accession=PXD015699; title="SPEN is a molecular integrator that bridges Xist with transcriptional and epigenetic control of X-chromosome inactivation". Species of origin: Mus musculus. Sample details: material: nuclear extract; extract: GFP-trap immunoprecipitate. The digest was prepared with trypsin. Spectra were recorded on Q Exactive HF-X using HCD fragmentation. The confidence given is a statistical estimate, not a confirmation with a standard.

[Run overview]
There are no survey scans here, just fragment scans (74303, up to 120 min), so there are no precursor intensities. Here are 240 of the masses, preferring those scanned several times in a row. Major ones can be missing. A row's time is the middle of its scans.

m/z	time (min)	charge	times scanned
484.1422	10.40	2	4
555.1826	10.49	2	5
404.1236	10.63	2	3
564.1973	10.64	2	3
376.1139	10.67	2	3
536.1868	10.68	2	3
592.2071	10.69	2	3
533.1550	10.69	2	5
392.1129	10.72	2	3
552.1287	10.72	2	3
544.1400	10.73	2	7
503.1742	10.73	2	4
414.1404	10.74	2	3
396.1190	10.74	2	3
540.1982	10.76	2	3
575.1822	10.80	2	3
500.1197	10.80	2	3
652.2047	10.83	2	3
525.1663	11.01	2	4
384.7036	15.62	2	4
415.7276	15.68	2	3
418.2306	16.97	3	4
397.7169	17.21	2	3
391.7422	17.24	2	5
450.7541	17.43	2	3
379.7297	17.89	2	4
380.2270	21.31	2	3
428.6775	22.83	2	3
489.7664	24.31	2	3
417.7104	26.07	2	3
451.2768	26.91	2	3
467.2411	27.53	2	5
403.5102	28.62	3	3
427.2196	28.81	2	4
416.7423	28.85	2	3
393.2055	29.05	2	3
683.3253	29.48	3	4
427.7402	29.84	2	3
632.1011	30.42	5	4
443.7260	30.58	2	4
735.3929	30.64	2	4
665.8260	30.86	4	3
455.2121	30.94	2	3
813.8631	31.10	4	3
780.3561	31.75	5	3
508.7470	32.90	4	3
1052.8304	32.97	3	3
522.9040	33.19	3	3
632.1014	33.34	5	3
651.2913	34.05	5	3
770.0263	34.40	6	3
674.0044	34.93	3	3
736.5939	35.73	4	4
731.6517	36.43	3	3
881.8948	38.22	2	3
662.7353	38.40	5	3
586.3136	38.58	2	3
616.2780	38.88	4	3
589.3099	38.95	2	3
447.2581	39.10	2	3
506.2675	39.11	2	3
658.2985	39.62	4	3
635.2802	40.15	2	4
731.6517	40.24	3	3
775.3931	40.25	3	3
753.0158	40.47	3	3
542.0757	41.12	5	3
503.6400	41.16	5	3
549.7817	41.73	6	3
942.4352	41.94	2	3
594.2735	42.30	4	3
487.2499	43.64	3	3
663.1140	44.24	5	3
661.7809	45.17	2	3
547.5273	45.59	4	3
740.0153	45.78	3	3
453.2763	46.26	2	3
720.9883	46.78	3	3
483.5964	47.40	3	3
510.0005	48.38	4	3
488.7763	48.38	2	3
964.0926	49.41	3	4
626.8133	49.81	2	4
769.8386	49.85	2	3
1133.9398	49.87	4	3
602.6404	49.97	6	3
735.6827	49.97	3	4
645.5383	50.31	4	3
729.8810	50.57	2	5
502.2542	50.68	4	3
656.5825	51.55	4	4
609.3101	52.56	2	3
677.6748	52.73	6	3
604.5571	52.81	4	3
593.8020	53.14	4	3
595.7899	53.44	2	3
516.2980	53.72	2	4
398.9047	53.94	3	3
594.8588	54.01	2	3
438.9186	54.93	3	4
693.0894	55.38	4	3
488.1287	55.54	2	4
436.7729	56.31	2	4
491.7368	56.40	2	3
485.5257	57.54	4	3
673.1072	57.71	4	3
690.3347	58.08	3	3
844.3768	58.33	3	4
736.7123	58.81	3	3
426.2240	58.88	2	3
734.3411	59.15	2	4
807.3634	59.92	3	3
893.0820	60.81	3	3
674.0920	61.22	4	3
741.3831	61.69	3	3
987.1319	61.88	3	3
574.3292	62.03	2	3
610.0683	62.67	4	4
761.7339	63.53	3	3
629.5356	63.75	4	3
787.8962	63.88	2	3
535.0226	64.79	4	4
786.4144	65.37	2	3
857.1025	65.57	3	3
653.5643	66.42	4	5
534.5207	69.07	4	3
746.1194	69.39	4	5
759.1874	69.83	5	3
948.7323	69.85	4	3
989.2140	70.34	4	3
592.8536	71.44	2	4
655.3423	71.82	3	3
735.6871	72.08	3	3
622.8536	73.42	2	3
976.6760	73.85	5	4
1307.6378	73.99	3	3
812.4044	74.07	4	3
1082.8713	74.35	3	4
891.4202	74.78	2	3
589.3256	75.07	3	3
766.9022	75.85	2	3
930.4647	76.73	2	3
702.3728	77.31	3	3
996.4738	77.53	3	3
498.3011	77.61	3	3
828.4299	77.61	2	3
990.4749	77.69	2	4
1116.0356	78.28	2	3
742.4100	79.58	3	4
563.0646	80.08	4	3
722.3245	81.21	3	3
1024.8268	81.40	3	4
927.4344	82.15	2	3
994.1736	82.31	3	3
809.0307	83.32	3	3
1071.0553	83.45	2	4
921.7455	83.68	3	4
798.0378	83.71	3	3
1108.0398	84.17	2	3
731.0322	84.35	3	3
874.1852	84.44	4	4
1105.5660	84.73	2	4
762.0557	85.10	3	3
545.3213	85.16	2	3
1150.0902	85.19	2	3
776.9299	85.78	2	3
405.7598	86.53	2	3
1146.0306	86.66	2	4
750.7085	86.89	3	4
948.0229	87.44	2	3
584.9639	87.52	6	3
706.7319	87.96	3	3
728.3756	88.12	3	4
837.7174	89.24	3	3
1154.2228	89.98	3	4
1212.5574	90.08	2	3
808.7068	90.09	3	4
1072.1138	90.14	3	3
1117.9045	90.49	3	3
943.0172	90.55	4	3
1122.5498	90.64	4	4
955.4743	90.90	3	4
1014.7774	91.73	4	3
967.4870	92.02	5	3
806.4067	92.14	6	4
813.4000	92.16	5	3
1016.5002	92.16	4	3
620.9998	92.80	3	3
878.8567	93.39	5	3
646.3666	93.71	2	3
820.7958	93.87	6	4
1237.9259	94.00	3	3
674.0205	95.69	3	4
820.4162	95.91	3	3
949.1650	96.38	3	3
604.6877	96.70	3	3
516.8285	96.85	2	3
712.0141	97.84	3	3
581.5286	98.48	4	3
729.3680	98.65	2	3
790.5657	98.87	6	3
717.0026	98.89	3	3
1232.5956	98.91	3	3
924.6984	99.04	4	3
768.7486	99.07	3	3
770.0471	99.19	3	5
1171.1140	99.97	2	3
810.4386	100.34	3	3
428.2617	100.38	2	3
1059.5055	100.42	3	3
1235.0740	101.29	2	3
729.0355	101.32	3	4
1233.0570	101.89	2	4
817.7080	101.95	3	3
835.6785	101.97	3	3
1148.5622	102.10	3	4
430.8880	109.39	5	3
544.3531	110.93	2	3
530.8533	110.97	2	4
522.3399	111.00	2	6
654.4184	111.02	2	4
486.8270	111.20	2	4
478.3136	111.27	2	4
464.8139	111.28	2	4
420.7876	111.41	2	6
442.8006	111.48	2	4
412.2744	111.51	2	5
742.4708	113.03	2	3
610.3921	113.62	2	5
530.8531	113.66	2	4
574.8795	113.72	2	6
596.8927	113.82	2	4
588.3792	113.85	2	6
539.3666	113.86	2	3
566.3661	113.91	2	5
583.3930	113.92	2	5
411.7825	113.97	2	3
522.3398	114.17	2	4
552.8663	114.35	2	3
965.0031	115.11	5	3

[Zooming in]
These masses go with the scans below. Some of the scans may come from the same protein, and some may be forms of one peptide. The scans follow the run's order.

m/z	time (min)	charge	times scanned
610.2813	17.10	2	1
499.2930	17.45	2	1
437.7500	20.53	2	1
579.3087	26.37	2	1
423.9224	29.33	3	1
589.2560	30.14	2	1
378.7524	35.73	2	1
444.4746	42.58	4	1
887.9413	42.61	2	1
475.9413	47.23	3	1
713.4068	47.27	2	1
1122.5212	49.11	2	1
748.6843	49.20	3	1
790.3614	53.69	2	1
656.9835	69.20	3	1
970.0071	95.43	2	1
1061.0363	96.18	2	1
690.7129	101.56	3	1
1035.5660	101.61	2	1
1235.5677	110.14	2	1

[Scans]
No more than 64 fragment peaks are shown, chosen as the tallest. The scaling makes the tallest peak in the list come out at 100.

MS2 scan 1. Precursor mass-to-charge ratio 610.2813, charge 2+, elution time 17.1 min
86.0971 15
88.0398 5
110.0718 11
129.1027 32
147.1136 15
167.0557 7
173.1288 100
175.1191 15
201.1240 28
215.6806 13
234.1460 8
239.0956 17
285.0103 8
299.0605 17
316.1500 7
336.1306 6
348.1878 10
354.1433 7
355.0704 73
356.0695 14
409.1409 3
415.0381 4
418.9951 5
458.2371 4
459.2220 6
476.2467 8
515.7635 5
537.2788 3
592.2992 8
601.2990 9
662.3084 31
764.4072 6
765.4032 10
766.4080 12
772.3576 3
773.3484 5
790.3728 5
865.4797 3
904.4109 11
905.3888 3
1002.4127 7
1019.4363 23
Matched peaks:
* 147.11 = y1
* 234.15 = y2
* 348.19 = y3
* 476.25 = y4
* 662.31 = y6
* 790.37 = y7
* 904.41 = y8
* 1019.44 = y9
* 201.12 = b2
* 316.15 = b3
* 129.10 = y1-H2O
* 458.24 = y4-H2O
* 459.22 = y4-NH3
* 772.36 = y7-H2O
* 773.35 = y7-NH3
* 1002.41 = y9-NH3
* 173.13 = a2
* 86.10 = imm(L/I)
* 88.04 = imm(D)
Suggested sequence: SLDNQGEQNSK (99%)

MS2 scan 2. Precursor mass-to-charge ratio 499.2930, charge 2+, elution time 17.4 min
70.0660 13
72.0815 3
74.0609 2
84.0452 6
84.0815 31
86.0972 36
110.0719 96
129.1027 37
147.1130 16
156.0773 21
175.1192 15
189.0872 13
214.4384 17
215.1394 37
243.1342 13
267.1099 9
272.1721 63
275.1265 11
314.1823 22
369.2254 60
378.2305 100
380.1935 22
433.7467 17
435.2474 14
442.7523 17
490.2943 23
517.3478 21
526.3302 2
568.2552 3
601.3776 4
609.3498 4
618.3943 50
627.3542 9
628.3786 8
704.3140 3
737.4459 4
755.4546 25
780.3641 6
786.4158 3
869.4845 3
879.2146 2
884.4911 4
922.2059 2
Matched peaks:
* 147.11 = y1
* 517.35 = y4
* 618.39 = y5
* 755.45 = y6
* 378.23 = y6++
* 884.49 = y7
* 442.75 = y7++
* 243.13 = b2
* 380.19 = b3
* 129.10 = y1-H2O
* 737.45 = y6-H2O
* 369.23 = y6-H2O++
* 433.75 = y7-H2O++
* 215.14 = a2
* 267.11 = int. EH
* 74.06 = imm(T)
* 84.05 = imm(E-H2O)
* 84.08 = imm(K-NH3)
* 86.10 = imm(L/I)
* 110.07 = imm(H)
Suggested sequence: LEHTTLRK (99%)

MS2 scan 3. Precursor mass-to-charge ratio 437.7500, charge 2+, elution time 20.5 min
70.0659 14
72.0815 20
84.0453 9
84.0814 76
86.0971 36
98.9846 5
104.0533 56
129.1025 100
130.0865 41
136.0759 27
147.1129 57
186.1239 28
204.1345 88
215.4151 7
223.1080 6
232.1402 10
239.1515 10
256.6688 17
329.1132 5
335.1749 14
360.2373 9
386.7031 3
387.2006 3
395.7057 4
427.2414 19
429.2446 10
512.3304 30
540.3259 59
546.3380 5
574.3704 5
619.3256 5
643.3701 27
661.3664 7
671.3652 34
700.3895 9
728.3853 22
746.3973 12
Matched peaks:
* 147.11 = y1
* 204.13 = y2
* 335.17 = y3
* 619.33 = y6
* 427.24 = b4
* 540.33 = b5
* 671.37 = b6
* 728.39 = b7
* 129.10 = y1-H2O
* 130.09 = y1-NH3
* 186.12 = y2-H2O
* 239.15 = b2-NH3
* 512.33 = a5
* 643.37 = a6
* 700.39 = a7
* 72.08 = imm(V)
* 84.08 = imm(K-NH3)
* 86.10 = imm(L/I)
* 104.05 = imm(M)
Suggested sequence: VRGNLMGK (99%)

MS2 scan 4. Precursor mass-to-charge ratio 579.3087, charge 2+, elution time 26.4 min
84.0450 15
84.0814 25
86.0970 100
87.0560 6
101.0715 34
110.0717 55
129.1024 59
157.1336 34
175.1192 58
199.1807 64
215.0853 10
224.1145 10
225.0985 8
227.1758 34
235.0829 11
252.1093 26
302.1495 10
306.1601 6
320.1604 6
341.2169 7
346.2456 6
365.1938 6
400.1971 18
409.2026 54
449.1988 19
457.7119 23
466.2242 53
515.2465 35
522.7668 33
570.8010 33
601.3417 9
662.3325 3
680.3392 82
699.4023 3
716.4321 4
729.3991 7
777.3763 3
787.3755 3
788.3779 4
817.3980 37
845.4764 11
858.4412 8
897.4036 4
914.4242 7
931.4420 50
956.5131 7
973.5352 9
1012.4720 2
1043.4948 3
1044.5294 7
Matched peaks:
* 175.12 = y1
* 306.16 = y2
* 680.34 = y6
* 817.40 = y7
* 409.20 = y7++
* 931.44 = y8
* 466.22 = y8++
* 1044.53 = y9
* 522.77 = y9++
* 227.18 = b2
* 341.22 = b3
* 662.33 = y6-H2O
* 400.20 = y7-H2O++
* 914.42 = y8-NH3
* 457.71 = y8-NH3++
* 199.18 = a2
* 570.80 = p-NH3++
* 224.11 = int. NH-CO
* 225.10 = int. HS
* 252.11 = int. NH
* 365.19 = int. LNH
* 86.10 = imm(L/I)
* 87.06 = imm(N)
* 110.07 = imm(H)
Suggested sequence: ILNHSTSVMR (99%)

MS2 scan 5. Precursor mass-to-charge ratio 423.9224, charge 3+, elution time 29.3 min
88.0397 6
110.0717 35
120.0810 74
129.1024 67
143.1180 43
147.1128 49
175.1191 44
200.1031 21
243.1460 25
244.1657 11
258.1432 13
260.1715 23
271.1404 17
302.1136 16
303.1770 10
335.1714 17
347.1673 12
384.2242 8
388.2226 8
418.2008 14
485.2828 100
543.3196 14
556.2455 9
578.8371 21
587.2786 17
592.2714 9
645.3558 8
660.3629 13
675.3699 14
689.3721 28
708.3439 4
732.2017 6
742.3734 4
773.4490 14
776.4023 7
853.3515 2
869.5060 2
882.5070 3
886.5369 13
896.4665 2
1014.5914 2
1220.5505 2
Matched peaks:
* 147.11 = y1
* 660.36 = y5
* 773.45 = y6
* 886.54 = y7
* 1014.59 = y8
* 543.32 = y9++
* 578.84 = y10++
* 384.22 = b4
* 129.10 = y1-H2O
* 258.14 = y2-NH3
* 869.51 = y7-NH3
Suggested sequence: IAAQLLKQEQK (99%)

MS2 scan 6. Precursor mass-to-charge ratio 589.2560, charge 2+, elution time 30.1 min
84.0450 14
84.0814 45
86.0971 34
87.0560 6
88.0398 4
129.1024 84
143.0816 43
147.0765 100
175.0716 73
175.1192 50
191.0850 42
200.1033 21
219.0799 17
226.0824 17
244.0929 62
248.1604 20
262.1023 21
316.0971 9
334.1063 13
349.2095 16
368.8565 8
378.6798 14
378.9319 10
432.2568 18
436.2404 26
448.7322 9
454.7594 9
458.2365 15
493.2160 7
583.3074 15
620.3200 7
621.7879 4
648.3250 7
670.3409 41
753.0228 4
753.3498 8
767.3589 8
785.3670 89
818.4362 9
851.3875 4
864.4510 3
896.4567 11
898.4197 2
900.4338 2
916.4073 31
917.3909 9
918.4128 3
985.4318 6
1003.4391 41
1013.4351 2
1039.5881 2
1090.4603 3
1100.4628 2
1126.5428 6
Matched peaks:
* 248.16 = y2
* 349.21 = y3
* 436.24 = y4
* 583.31 = y5
* 670.34 = y6
* 785.37 = y7
* 916.41 = y8
* 1003.44 = y9
* 175.07 = b2
* 262.10 = b3
* 129.10 = y1-H2O
* 767.36 = y7-H2O
* 985.43 = y9-H2O
* 493.22 = y9-H2O++
* 244.09 = b3-H2O
* 147.08 = a2
* 191.09 = int. SM-CO
* 219.08 = int. SM
* 316.10 = int. SMD-H2O
* 334.11 = int. SMD
* 84.08 = imm(K-NH3)
* 88.04 = imm(D)
Suggested sequence: SSSMDSFSTTK (99%)

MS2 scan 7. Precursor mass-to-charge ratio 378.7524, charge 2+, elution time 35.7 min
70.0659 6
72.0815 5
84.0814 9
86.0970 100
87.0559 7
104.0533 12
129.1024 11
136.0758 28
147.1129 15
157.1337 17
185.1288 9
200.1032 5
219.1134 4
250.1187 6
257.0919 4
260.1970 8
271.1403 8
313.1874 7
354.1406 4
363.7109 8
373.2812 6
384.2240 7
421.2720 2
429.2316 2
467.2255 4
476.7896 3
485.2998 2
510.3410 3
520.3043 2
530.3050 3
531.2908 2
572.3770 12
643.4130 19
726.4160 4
Against scan 5, this peptide measures about 513.26 Da lighter. Shared peaks include that scan's b4 and y1. Moved by the same mass: that scan's y6 to 260.20 (y2 here), y7 to 373.28 (y3 here).
Matched peaks:
* 147.11 = y1
* 260.20 = y2
* 373.28 = y3
* 572.38 = y5
* 643.41 = y6
* 185.13 = b2
* 384.22 = b4
* 129.10 = y1-H2O
* 157.13 = a2
* 200.10 = int. AQ
* 271.14 = int. AAQ
* 313.19 = int. AQL
* 84.08 = imm(K-NH3)
* 86.10 = imm(L/I)
Suggested sequence: IAAQLLK (98%)

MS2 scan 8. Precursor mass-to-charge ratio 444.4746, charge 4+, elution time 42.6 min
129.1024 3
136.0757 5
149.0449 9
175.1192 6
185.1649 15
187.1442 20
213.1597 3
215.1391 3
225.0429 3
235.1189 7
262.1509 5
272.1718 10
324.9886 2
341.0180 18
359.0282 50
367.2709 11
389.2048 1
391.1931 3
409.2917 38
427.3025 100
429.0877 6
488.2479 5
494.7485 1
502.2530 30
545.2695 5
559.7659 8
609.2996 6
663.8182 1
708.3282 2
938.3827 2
Matched peaks:
* 175.12 = y1
* 262.15 = y2
* 391.19 = y3
* 488.25 = y4
* 545.27 = y5
* 708.33 = y6
* 938.38 = y8
* 663.82 = y11++
* 215.14 = b2
* 187.14 = a2
* 136.08 = imm(Y)
Suggested sequence: TLPHFIKDDYGPESR (90%)

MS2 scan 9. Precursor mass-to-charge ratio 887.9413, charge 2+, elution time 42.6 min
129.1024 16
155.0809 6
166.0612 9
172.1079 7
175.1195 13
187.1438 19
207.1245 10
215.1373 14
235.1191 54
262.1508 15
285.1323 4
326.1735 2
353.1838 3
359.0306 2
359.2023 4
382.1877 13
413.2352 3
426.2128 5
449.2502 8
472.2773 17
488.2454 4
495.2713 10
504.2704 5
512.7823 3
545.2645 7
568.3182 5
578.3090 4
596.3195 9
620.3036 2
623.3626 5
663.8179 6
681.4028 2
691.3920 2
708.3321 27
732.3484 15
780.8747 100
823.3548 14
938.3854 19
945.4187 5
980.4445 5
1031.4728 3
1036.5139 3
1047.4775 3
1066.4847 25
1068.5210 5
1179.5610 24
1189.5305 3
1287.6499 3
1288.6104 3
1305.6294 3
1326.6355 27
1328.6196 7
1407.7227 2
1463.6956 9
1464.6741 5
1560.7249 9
The same neutral mass as scan 8, in a different charge state and at about the same time. The peaks in common include that scan's b2, y1, y2, y4, y5, y6, y8 and y11++.
Matched peaks:
* 175.12 = y1
* 262.15 = y2
* 488.25 = y4
* 545.26 = y5
* 708.33 = y6
* 823.35 = y7
* 938.39 = y8
* 1066.48 = y9
* 1179.56 = y10
* 1326.64 = y11
* 663.82 = y11++
* 1463.70 = y12
* 732.35 = y12++
* 1560.72 = y13
* 780.87 = y13++
* 215.14 = b2
* 449.25 = b4
* 596.32 = b5
* 1287.65 = b11
* 578.31 = b5-H2O
* 691.39 = b6-H2O
* 187.14 = a2
* 155.08 = int. GP
* 207.12 = int. PH-CO
* 235.12 = int. PH
* 285.13 = int. HF
* 382.19 = int. PHF
* 495.27 = int. LPHF
* 623.36 = int. PHFIK
Suggested sequence: TLPHFIKDDYGPESR (99%)

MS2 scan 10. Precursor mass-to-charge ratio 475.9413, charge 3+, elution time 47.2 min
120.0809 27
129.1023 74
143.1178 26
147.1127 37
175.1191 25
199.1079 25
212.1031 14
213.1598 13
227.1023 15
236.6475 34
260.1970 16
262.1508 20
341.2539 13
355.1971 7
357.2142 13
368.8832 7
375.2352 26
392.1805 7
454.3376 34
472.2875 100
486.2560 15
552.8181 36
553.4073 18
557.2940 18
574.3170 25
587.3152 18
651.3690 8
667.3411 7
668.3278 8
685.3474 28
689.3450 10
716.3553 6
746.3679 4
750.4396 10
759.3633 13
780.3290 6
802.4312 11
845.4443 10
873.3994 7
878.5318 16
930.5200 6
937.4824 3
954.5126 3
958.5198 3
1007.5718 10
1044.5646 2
Matched peaks:
* 175.12 = y1
* 262.15 = y2
* 375.24 = y3
* 472.29 = y4
* 236.65 = y4++
* 587.32 = y5
* 759.36 = y7
* 873.40 = y8
* 341.25 = b3
* 454.34 = b4
* 553.41 = b5
* 574.32 = b11-NH3++
* 213.16 = int. LV
Suggested sequence: KLVIVNGDDPLSR (99%)

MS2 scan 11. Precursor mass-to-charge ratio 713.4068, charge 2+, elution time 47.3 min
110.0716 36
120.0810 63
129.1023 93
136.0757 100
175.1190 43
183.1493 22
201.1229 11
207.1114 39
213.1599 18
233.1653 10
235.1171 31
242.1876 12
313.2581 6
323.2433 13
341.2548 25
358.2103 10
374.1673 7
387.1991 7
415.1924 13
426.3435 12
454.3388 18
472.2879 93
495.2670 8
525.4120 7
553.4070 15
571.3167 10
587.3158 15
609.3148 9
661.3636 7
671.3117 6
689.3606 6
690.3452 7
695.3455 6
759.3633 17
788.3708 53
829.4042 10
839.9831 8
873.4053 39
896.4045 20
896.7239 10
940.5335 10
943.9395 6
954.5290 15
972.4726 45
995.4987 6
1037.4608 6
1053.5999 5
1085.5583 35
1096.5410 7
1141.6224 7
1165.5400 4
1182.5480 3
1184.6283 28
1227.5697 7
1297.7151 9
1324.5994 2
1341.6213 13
Same neutral mass as scan 10, at another charge and at about the same time. The peaks in common include scan 10's b3, b4, b5, y1, y4, y5, y7 and y8.
Matched peaks:
* 175.12 = y1
* 472.29 = y4
* 587.32 = y5
* 759.36 = y7
* 873.41 = y8
* 972.47 = y9
* 1085.56 = y10
* 1184.63 = y11
* 1297.72 = y12
* 242.19 = b2
* 341.25 = b3
* 454.34 = b4
* 553.41 = b5
* 954.53 = b9
* 358.21 = y3-NH3
* 323.24 = b3-H2O
* 313.26 = a3
* 426.34 = a4
* 525.41 = a5
Suggested sequence: KLVIVNGDDPLSR (99%)
Apparently also in the isolation window: YAETVPHNMTEKEFWTR (3+, m/z 713.67): y4 609.31, y7 995.50, y8 1096.54, y10 1341.62

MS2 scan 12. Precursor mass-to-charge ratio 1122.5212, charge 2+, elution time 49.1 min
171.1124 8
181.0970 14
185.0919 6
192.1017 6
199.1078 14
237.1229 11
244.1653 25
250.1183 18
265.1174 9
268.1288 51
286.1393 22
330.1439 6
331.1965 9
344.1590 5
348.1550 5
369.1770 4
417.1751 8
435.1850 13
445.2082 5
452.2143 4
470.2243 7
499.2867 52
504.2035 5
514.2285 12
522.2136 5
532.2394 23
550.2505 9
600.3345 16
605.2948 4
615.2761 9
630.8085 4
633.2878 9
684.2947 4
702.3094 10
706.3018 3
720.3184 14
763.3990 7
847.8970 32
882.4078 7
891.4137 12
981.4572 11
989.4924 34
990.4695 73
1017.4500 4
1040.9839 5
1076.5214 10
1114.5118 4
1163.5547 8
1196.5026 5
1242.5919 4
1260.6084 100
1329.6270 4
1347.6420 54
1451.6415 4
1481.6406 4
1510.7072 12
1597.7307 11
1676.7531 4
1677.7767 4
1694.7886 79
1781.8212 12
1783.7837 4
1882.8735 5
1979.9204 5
Matched peaks:
* 244.17 = y2
* 331.20 = y3
* 499.29 = y5
* 600.33 = y6
* 763.40 = y7
* 989.49 = y9
* 1076.52 = y10
* 1163.55 = y11
* 1260.61 = y12
* 630.81 = y12++
* 1347.64 = y13
* 1510.71 = y14
* 1597.73 = y15
* 1694.79 = y16
* 847.90 = y16++
* 1781.82 = y17
* 891.41 = y17++
* 1882.87 = y18
* 1979.92 = y19
* 990.47 = y19++
* 1040.98 = y20++
* 265.12 = b2
* 550.25 = b5
* 1481.64 = b14
* 1242.59 = y12-H2O
* 1329.63 = y13-H2O
* 1677.78 = y16-NH3
* 882.41 = y17-H2O++
* 981.46 = y19-H2O++
* 344.16 = b3-H2O
* 445.21 = b4-H2O
* 532.24 = b5-H2O
* 237.12 = a2
* 171.11 = int. TP-CO
* 181.10 = int. TP-H2O
* 185.09 = int. SP
* 199.11 = int. TP
* 268.13 = int. PTS-H2O
* 286.14 = int. PTS
* 330.14 = int. PSY-H2O
* 348.16 = int. PSY
* 369.18 = int. PSSP
* 435.19 = int. SPSY
* 470.22 = int. PTSPS
* 633.29 = int. PTSPSY
Suggested sequence: YTPTSPSYSPSSPEYTPASPK (99%)

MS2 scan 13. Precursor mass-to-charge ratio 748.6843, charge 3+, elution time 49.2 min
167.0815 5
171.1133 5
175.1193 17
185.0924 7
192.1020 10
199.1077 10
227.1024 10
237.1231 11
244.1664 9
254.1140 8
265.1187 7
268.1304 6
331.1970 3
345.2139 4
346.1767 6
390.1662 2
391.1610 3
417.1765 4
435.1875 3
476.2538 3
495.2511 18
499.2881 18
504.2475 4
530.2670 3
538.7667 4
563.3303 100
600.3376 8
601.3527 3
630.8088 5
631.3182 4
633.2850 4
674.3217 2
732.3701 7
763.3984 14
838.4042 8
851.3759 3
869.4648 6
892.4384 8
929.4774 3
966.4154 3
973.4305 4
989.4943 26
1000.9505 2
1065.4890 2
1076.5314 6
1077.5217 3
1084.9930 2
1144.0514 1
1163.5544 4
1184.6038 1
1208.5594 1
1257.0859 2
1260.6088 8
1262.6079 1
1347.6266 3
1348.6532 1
Same neutral mass as scan 12, at another charge and at about the same time. The peaks in common include that scan's y5, y6, y7, y9, y10, y11, y12 and y12++.
Matched peaks:
* 244.17 = y2
* 331.20 = y3
* 499.29 = y5
* 600.34 = y6
* 763.40 = y7
* 892.44 = y8
* 989.49 = y9
* 495.25 = y9++
* 1076.53 = y10
* 538.77 = y10++
* 1163.55 = y11
* 1260.61 = y12
* 630.81 = y12++
* 674.32 = y13++
* 265.12 = b2
* 966.42 = b9-H2O
* 237.12 = a2
* 390.17 = int. PEY
* 435.19 = int. SPSY
* 633.29 = int. PTSPSY
Suggested sequence: YTPTSPSYSPSSPEYTPASPK (99%)

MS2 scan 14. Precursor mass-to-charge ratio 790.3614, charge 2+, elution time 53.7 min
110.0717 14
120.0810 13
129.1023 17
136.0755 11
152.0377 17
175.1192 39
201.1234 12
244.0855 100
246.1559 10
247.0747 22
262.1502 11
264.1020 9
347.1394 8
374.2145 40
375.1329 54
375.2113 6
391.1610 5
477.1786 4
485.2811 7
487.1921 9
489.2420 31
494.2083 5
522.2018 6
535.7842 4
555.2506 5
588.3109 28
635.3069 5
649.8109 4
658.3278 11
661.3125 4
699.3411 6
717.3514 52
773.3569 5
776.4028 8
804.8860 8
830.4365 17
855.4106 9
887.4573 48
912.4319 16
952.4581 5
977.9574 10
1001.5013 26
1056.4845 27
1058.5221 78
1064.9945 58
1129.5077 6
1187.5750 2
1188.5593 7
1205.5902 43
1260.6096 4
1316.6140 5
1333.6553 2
Matched peaks:
* 175.12 = y1
* 246.16 = y2
* 374.21 = y3
* 489.24 = y4
* 588.31 = y5
* 717.35 = y6
* 830.44 = y7
* 887.46 = y8
* 1001.50 = y9
* 1058.52 = y10
* 1205.59 = y11
* 1333.66 = y12
* 247.07 = b2
* 375.13 = b3
* 522.20 = b4
* 699.34 = y6-H2O
* 1187.58 = y11-H2O
* 1188.56 = y11-NH3
* 1316.61 = y12-NH3
* 658.33 = y12-H2O++
* 347.14 = a3
* 494.21 = a4
* 391.16 = int. DQF
* 120.08 = imm(F)
Suggested sequence: MDQFGNGLEVDQAR (99%)

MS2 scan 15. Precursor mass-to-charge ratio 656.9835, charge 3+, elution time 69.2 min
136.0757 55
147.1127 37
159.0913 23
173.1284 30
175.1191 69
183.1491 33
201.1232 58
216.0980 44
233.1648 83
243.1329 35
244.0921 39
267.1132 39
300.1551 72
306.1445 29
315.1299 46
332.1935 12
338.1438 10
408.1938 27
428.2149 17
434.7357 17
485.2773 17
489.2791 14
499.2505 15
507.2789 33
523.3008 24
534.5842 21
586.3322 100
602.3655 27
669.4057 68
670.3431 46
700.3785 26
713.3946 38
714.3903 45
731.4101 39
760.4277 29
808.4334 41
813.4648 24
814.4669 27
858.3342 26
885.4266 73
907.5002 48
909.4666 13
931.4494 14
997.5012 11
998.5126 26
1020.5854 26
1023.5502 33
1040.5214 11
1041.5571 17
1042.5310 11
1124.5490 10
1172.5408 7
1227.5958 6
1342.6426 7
Matched peaks:
* 147.11 = y1
* 507.28 = y5
* 670.34 = y6
* 885.43 = y8
* 998.51 = y9
* 244.09 = b2
* 315.13 = b3
* 428.21 = b4
* 499.25 = b5
* 858.33 = b8
* 216.10 = a2
* 136.08 = imm(Y)
Suggested sequence: NEALAEDDLLSQYSSVSK (99%)

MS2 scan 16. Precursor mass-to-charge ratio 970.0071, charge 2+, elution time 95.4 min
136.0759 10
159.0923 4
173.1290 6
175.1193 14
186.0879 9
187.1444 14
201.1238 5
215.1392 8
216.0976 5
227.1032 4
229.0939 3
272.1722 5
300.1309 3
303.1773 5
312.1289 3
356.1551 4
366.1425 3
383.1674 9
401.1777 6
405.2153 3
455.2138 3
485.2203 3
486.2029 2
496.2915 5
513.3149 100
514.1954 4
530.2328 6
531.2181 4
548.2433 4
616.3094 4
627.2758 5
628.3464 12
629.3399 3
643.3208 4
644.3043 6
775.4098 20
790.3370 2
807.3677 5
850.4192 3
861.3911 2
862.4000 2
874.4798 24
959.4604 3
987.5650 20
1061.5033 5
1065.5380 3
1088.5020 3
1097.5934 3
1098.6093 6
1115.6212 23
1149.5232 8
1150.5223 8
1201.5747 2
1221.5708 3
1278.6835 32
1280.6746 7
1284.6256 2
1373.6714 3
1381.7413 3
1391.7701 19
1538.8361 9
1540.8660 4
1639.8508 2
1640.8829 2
Matched peaks:
* 175.12 = y1
* 303.18 = y2
* 513.31 = y4
* 628.35 = y5
* 775.41 = y6
* 874.48 = y7
* 987.57 = y8
* 1115.62 = y9
* 1278.68 = y10
* 1391.77 = y11
* 1538.84 = y12
* 186.09 = b2
* 300.13 = b3
* 401.18 = b4
* 548.24 = b5
* 1065.54 = b9
* 496.29 = y4-NH3
* 383.17 = b4-H2O
* 530.23 = b5-H2O
* 531.22 = b5-NH3
* 643.32 = b6-H2O
* 644.30 = b6-NH3
* 807.37 = b7-NH3
* 216.10 = int. NT
* 229.09 = int. NN
* 405.22 = int. LYQ
* 136.08 = imm(Y)
Suggested sequence: ANNTFLYQLVFDPIQR (99%)

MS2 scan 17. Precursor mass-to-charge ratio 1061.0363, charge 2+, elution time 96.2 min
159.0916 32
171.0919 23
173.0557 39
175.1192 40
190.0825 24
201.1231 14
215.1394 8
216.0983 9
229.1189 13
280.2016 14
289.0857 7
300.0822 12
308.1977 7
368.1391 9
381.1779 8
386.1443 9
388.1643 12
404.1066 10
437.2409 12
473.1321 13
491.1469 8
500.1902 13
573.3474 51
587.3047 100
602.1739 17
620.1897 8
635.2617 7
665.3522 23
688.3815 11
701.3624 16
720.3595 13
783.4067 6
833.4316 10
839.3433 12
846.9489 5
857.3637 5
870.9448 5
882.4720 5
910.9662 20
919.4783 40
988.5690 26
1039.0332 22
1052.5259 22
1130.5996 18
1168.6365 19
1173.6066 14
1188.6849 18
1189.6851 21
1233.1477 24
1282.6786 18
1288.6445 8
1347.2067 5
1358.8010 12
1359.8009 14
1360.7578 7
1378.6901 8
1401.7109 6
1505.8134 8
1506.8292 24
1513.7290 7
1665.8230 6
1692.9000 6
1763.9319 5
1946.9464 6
Matched peaks:
* 175.12 = y1
* 573.35 = y4
* 688.38 = y5
* 1173.61 = y9
* 587.30 = y9++
* 1288.64 = y10
* 1401.71 = y11
* 701.36 = y11++
* 870.94 = y14++
* 919.48 = y15++
* 381.18 = b4
* 720.36 = b7
* 833.43 = b8
* 1946.95 = b17
* 1513.73 = y12-NH3
* 910.97 = y15-NH3++
* 1052.53 = p-NH3++
* 201.12 = int. LD-CO
* 229.12 = int. LD
* 308.20 = int. PPI
* 437.24 = int. PPIE
* 665.35 = int. PPIELD
* 159.09 = imm(W)
Suggested sequence: [Gln->pyro-Glu]-QATPPIELDAVWEDIRER (90%)

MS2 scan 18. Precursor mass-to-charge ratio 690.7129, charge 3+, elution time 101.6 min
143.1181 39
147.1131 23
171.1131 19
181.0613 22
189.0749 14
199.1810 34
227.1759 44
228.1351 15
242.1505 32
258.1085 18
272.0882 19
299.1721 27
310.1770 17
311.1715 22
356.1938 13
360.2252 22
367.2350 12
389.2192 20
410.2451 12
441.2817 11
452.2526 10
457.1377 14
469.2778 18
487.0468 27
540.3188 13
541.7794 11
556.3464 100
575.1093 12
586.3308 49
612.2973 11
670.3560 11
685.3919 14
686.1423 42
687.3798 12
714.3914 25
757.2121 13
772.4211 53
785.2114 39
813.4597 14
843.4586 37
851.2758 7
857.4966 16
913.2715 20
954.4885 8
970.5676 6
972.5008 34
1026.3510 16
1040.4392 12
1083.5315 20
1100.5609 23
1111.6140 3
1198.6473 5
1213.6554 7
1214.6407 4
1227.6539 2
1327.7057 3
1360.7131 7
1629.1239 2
Matched peaks:
* 147.11 = y1
* 360.23 = y3
* 556.35 = y5
* 685.39 = y6
* 772.42 = y7
* 843.46 = y8
* 972.50 = y9
* 1100.56 = y10
* 1213.66 = y11
* 1360.71 = y12
* 171.11 = b2
* 299.17 = b3
* 356.19 = b4
* 469.28 = b5
* 857.50 = b8
* 970.57 = b9
* 441.28 = y4-H2O
* 954.49 = y9-H2O
* 1083.53 = y10-NH3
* 541.78 = y10-H2O++
* 452.25 = b5-NH3
* 143.12 = a2
* 199.18 = int. LL-CO
* 227.18 = int. LL
* 242.15 = int. IQ
* 258.11 = int. QE
* 311.17 = int. PVN
* 389.22 = int. LQF
Suggested sequence: GIQGLLQFIQEASEPVNVK (99%)

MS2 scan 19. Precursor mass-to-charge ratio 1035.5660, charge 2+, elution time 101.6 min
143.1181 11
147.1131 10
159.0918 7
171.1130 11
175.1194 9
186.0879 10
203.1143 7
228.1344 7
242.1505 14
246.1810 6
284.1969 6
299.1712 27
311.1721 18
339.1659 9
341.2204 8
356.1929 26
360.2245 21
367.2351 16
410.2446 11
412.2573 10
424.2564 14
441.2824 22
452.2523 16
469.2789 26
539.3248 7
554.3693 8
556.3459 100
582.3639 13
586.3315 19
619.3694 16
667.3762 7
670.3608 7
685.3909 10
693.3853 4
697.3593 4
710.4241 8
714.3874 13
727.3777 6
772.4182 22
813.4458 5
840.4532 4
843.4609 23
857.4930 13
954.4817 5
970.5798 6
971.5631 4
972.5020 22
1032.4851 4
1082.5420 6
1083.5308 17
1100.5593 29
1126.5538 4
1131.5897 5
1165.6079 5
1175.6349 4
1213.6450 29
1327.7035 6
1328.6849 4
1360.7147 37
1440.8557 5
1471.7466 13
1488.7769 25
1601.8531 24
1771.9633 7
Same neutral mass as scan 18, at another charge and at about the same time. The peaks in common include that scan's y5, y6, y7, y8, y9, y10, y11 and y12.
Matched peaks:
* 147.11 = y1
* 246.18 = y2
* 360.22 = y3
* 556.35 = y5
* 685.39 = y6
* 772.42 = y7
* 843.46 = y8
* 972.50 = y9
* 1100.56 = y10
* 1213.65 = y11
* 1360.71 = y12
* 1488.78 = y13
* 1601.85 = y14
* 1771.96 = y16
* 171.11 = b2
* 299.17 = b3
* 356.19 = b4
* 469.28 = b5
* 582.36 = b6
* 710.42 = b7
* 857.49 = b8
* 970.58 = b9
* 441.28 = y4-H2O
* 539.32 = y5-NH3
* 667.38 = y6-H2O
* 954.48 = y9-H2O
* 1082.54 = y10-H2O
* 1083.53 = y10-NH3
* 1471.75 = y13-NH3
* 339.17 = b4-NH3
* 452.25 = b5-NH3
* 693.39 = b7-NH3
* 840.45 = b8-NH3
* 143.12 = a2
* 554.37 = a6
* 186.09 = int. QG
* 242.15 = int. IQ
* 284.20 = int. GLL
* 311.17 = int. PVN
* 412.26 = int. IQGL
Suggested sequence: GIQGLLQFIQEASEPVNVK (99%)

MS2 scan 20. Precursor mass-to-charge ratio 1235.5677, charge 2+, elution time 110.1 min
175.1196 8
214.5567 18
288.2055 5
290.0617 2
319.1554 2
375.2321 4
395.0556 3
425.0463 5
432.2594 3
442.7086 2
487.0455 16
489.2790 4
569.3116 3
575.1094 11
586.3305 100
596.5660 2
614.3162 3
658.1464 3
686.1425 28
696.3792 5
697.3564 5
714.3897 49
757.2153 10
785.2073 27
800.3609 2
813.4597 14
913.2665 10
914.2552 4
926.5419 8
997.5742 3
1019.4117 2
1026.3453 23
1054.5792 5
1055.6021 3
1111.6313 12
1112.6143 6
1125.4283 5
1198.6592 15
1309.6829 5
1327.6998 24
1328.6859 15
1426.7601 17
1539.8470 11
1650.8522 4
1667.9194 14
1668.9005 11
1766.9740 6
Matched peaks:
* 175.12 = y1
* 288.21 = y2
* 432.26 = y4
* 569.31 = y5
Suggested sequence: [Gln->pyro-Glu]-QQQMMEAAGLEAAAGCSAGLHSGLR (60%)

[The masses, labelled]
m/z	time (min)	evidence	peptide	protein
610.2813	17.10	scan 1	SLDNQGEQNSK	Exo1
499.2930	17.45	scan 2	LEHTTLRK	Polr2a
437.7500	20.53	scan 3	VRGNLMGK	Polr2a
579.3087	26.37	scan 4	ILNHSTSVMR	Lrch2
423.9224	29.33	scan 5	IAAQLLKQEQK	Lrch2
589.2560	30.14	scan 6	SSSMDSFSTTK	Exo1
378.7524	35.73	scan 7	IAAQLLK	Lrch2
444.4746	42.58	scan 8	TLPHFIKDDYGPESR	Polr2a
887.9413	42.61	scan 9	TLPHFIKDDYGPESR	Polr2a
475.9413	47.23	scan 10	KLVIVNGDDPLSR	Polr2a
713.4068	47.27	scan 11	KLVIVNGDDPLSR	Polr2a
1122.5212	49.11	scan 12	YTPTSPSYSPSSPEYTPASPK	Polr2a
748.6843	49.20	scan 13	YTPTSPSYSPSSPEYTPASPK	Polr2a
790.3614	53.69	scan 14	MDQFGNGLEVDQAR	Exo1
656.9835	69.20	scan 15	NEALAEDDLLSQYSSVSK	Exo1
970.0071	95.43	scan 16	ANNTFLYQLVFDPIQR	Exo1
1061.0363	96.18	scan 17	[Gln->pyro-Glu]-QATPPIELDAVWEDIRER	Prpf40a
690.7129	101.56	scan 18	GIQGLLQFIQEASEPVNVK	Exo1
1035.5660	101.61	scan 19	GIQGLLQFIQEASEPVNVK	Exo1
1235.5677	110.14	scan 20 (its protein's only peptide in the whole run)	[Gln->pyro-Glu]-QQQMMEAAGLEAAAGCSAGLHSGLR (uncertain)	Ccdc188, if the peptide is right (rests on one peptide)

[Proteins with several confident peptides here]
- Scans 1, 6, 14, 15, 16, 18 and 19: 6 peptides of Exonuclease 1 (Exo1, Q9QZ11). These scans cover residues 2-20, 186-199, 278-293, 421-438, 702-712 and 735-745 of its 837 residues.
- Scans 2, 3, 8, 9, 10, 11, 12 and 13: 5 peptides of DNA-directed RNA polymerase II subunit RPB1 (Polr2a, P08775). These scans cover residues 350-357, 806-820, 1019-1031, 1161-1168 and 1839-1859 of its 1970 residues.
- Scans 4, 5 and 7: 3 peptides of Leucine-rich repeat and calponin homology domain-containing protein 2 (Lrch2, Q3UMG5). These scans cover residues 484-494 and 497-506 of its 773 residues.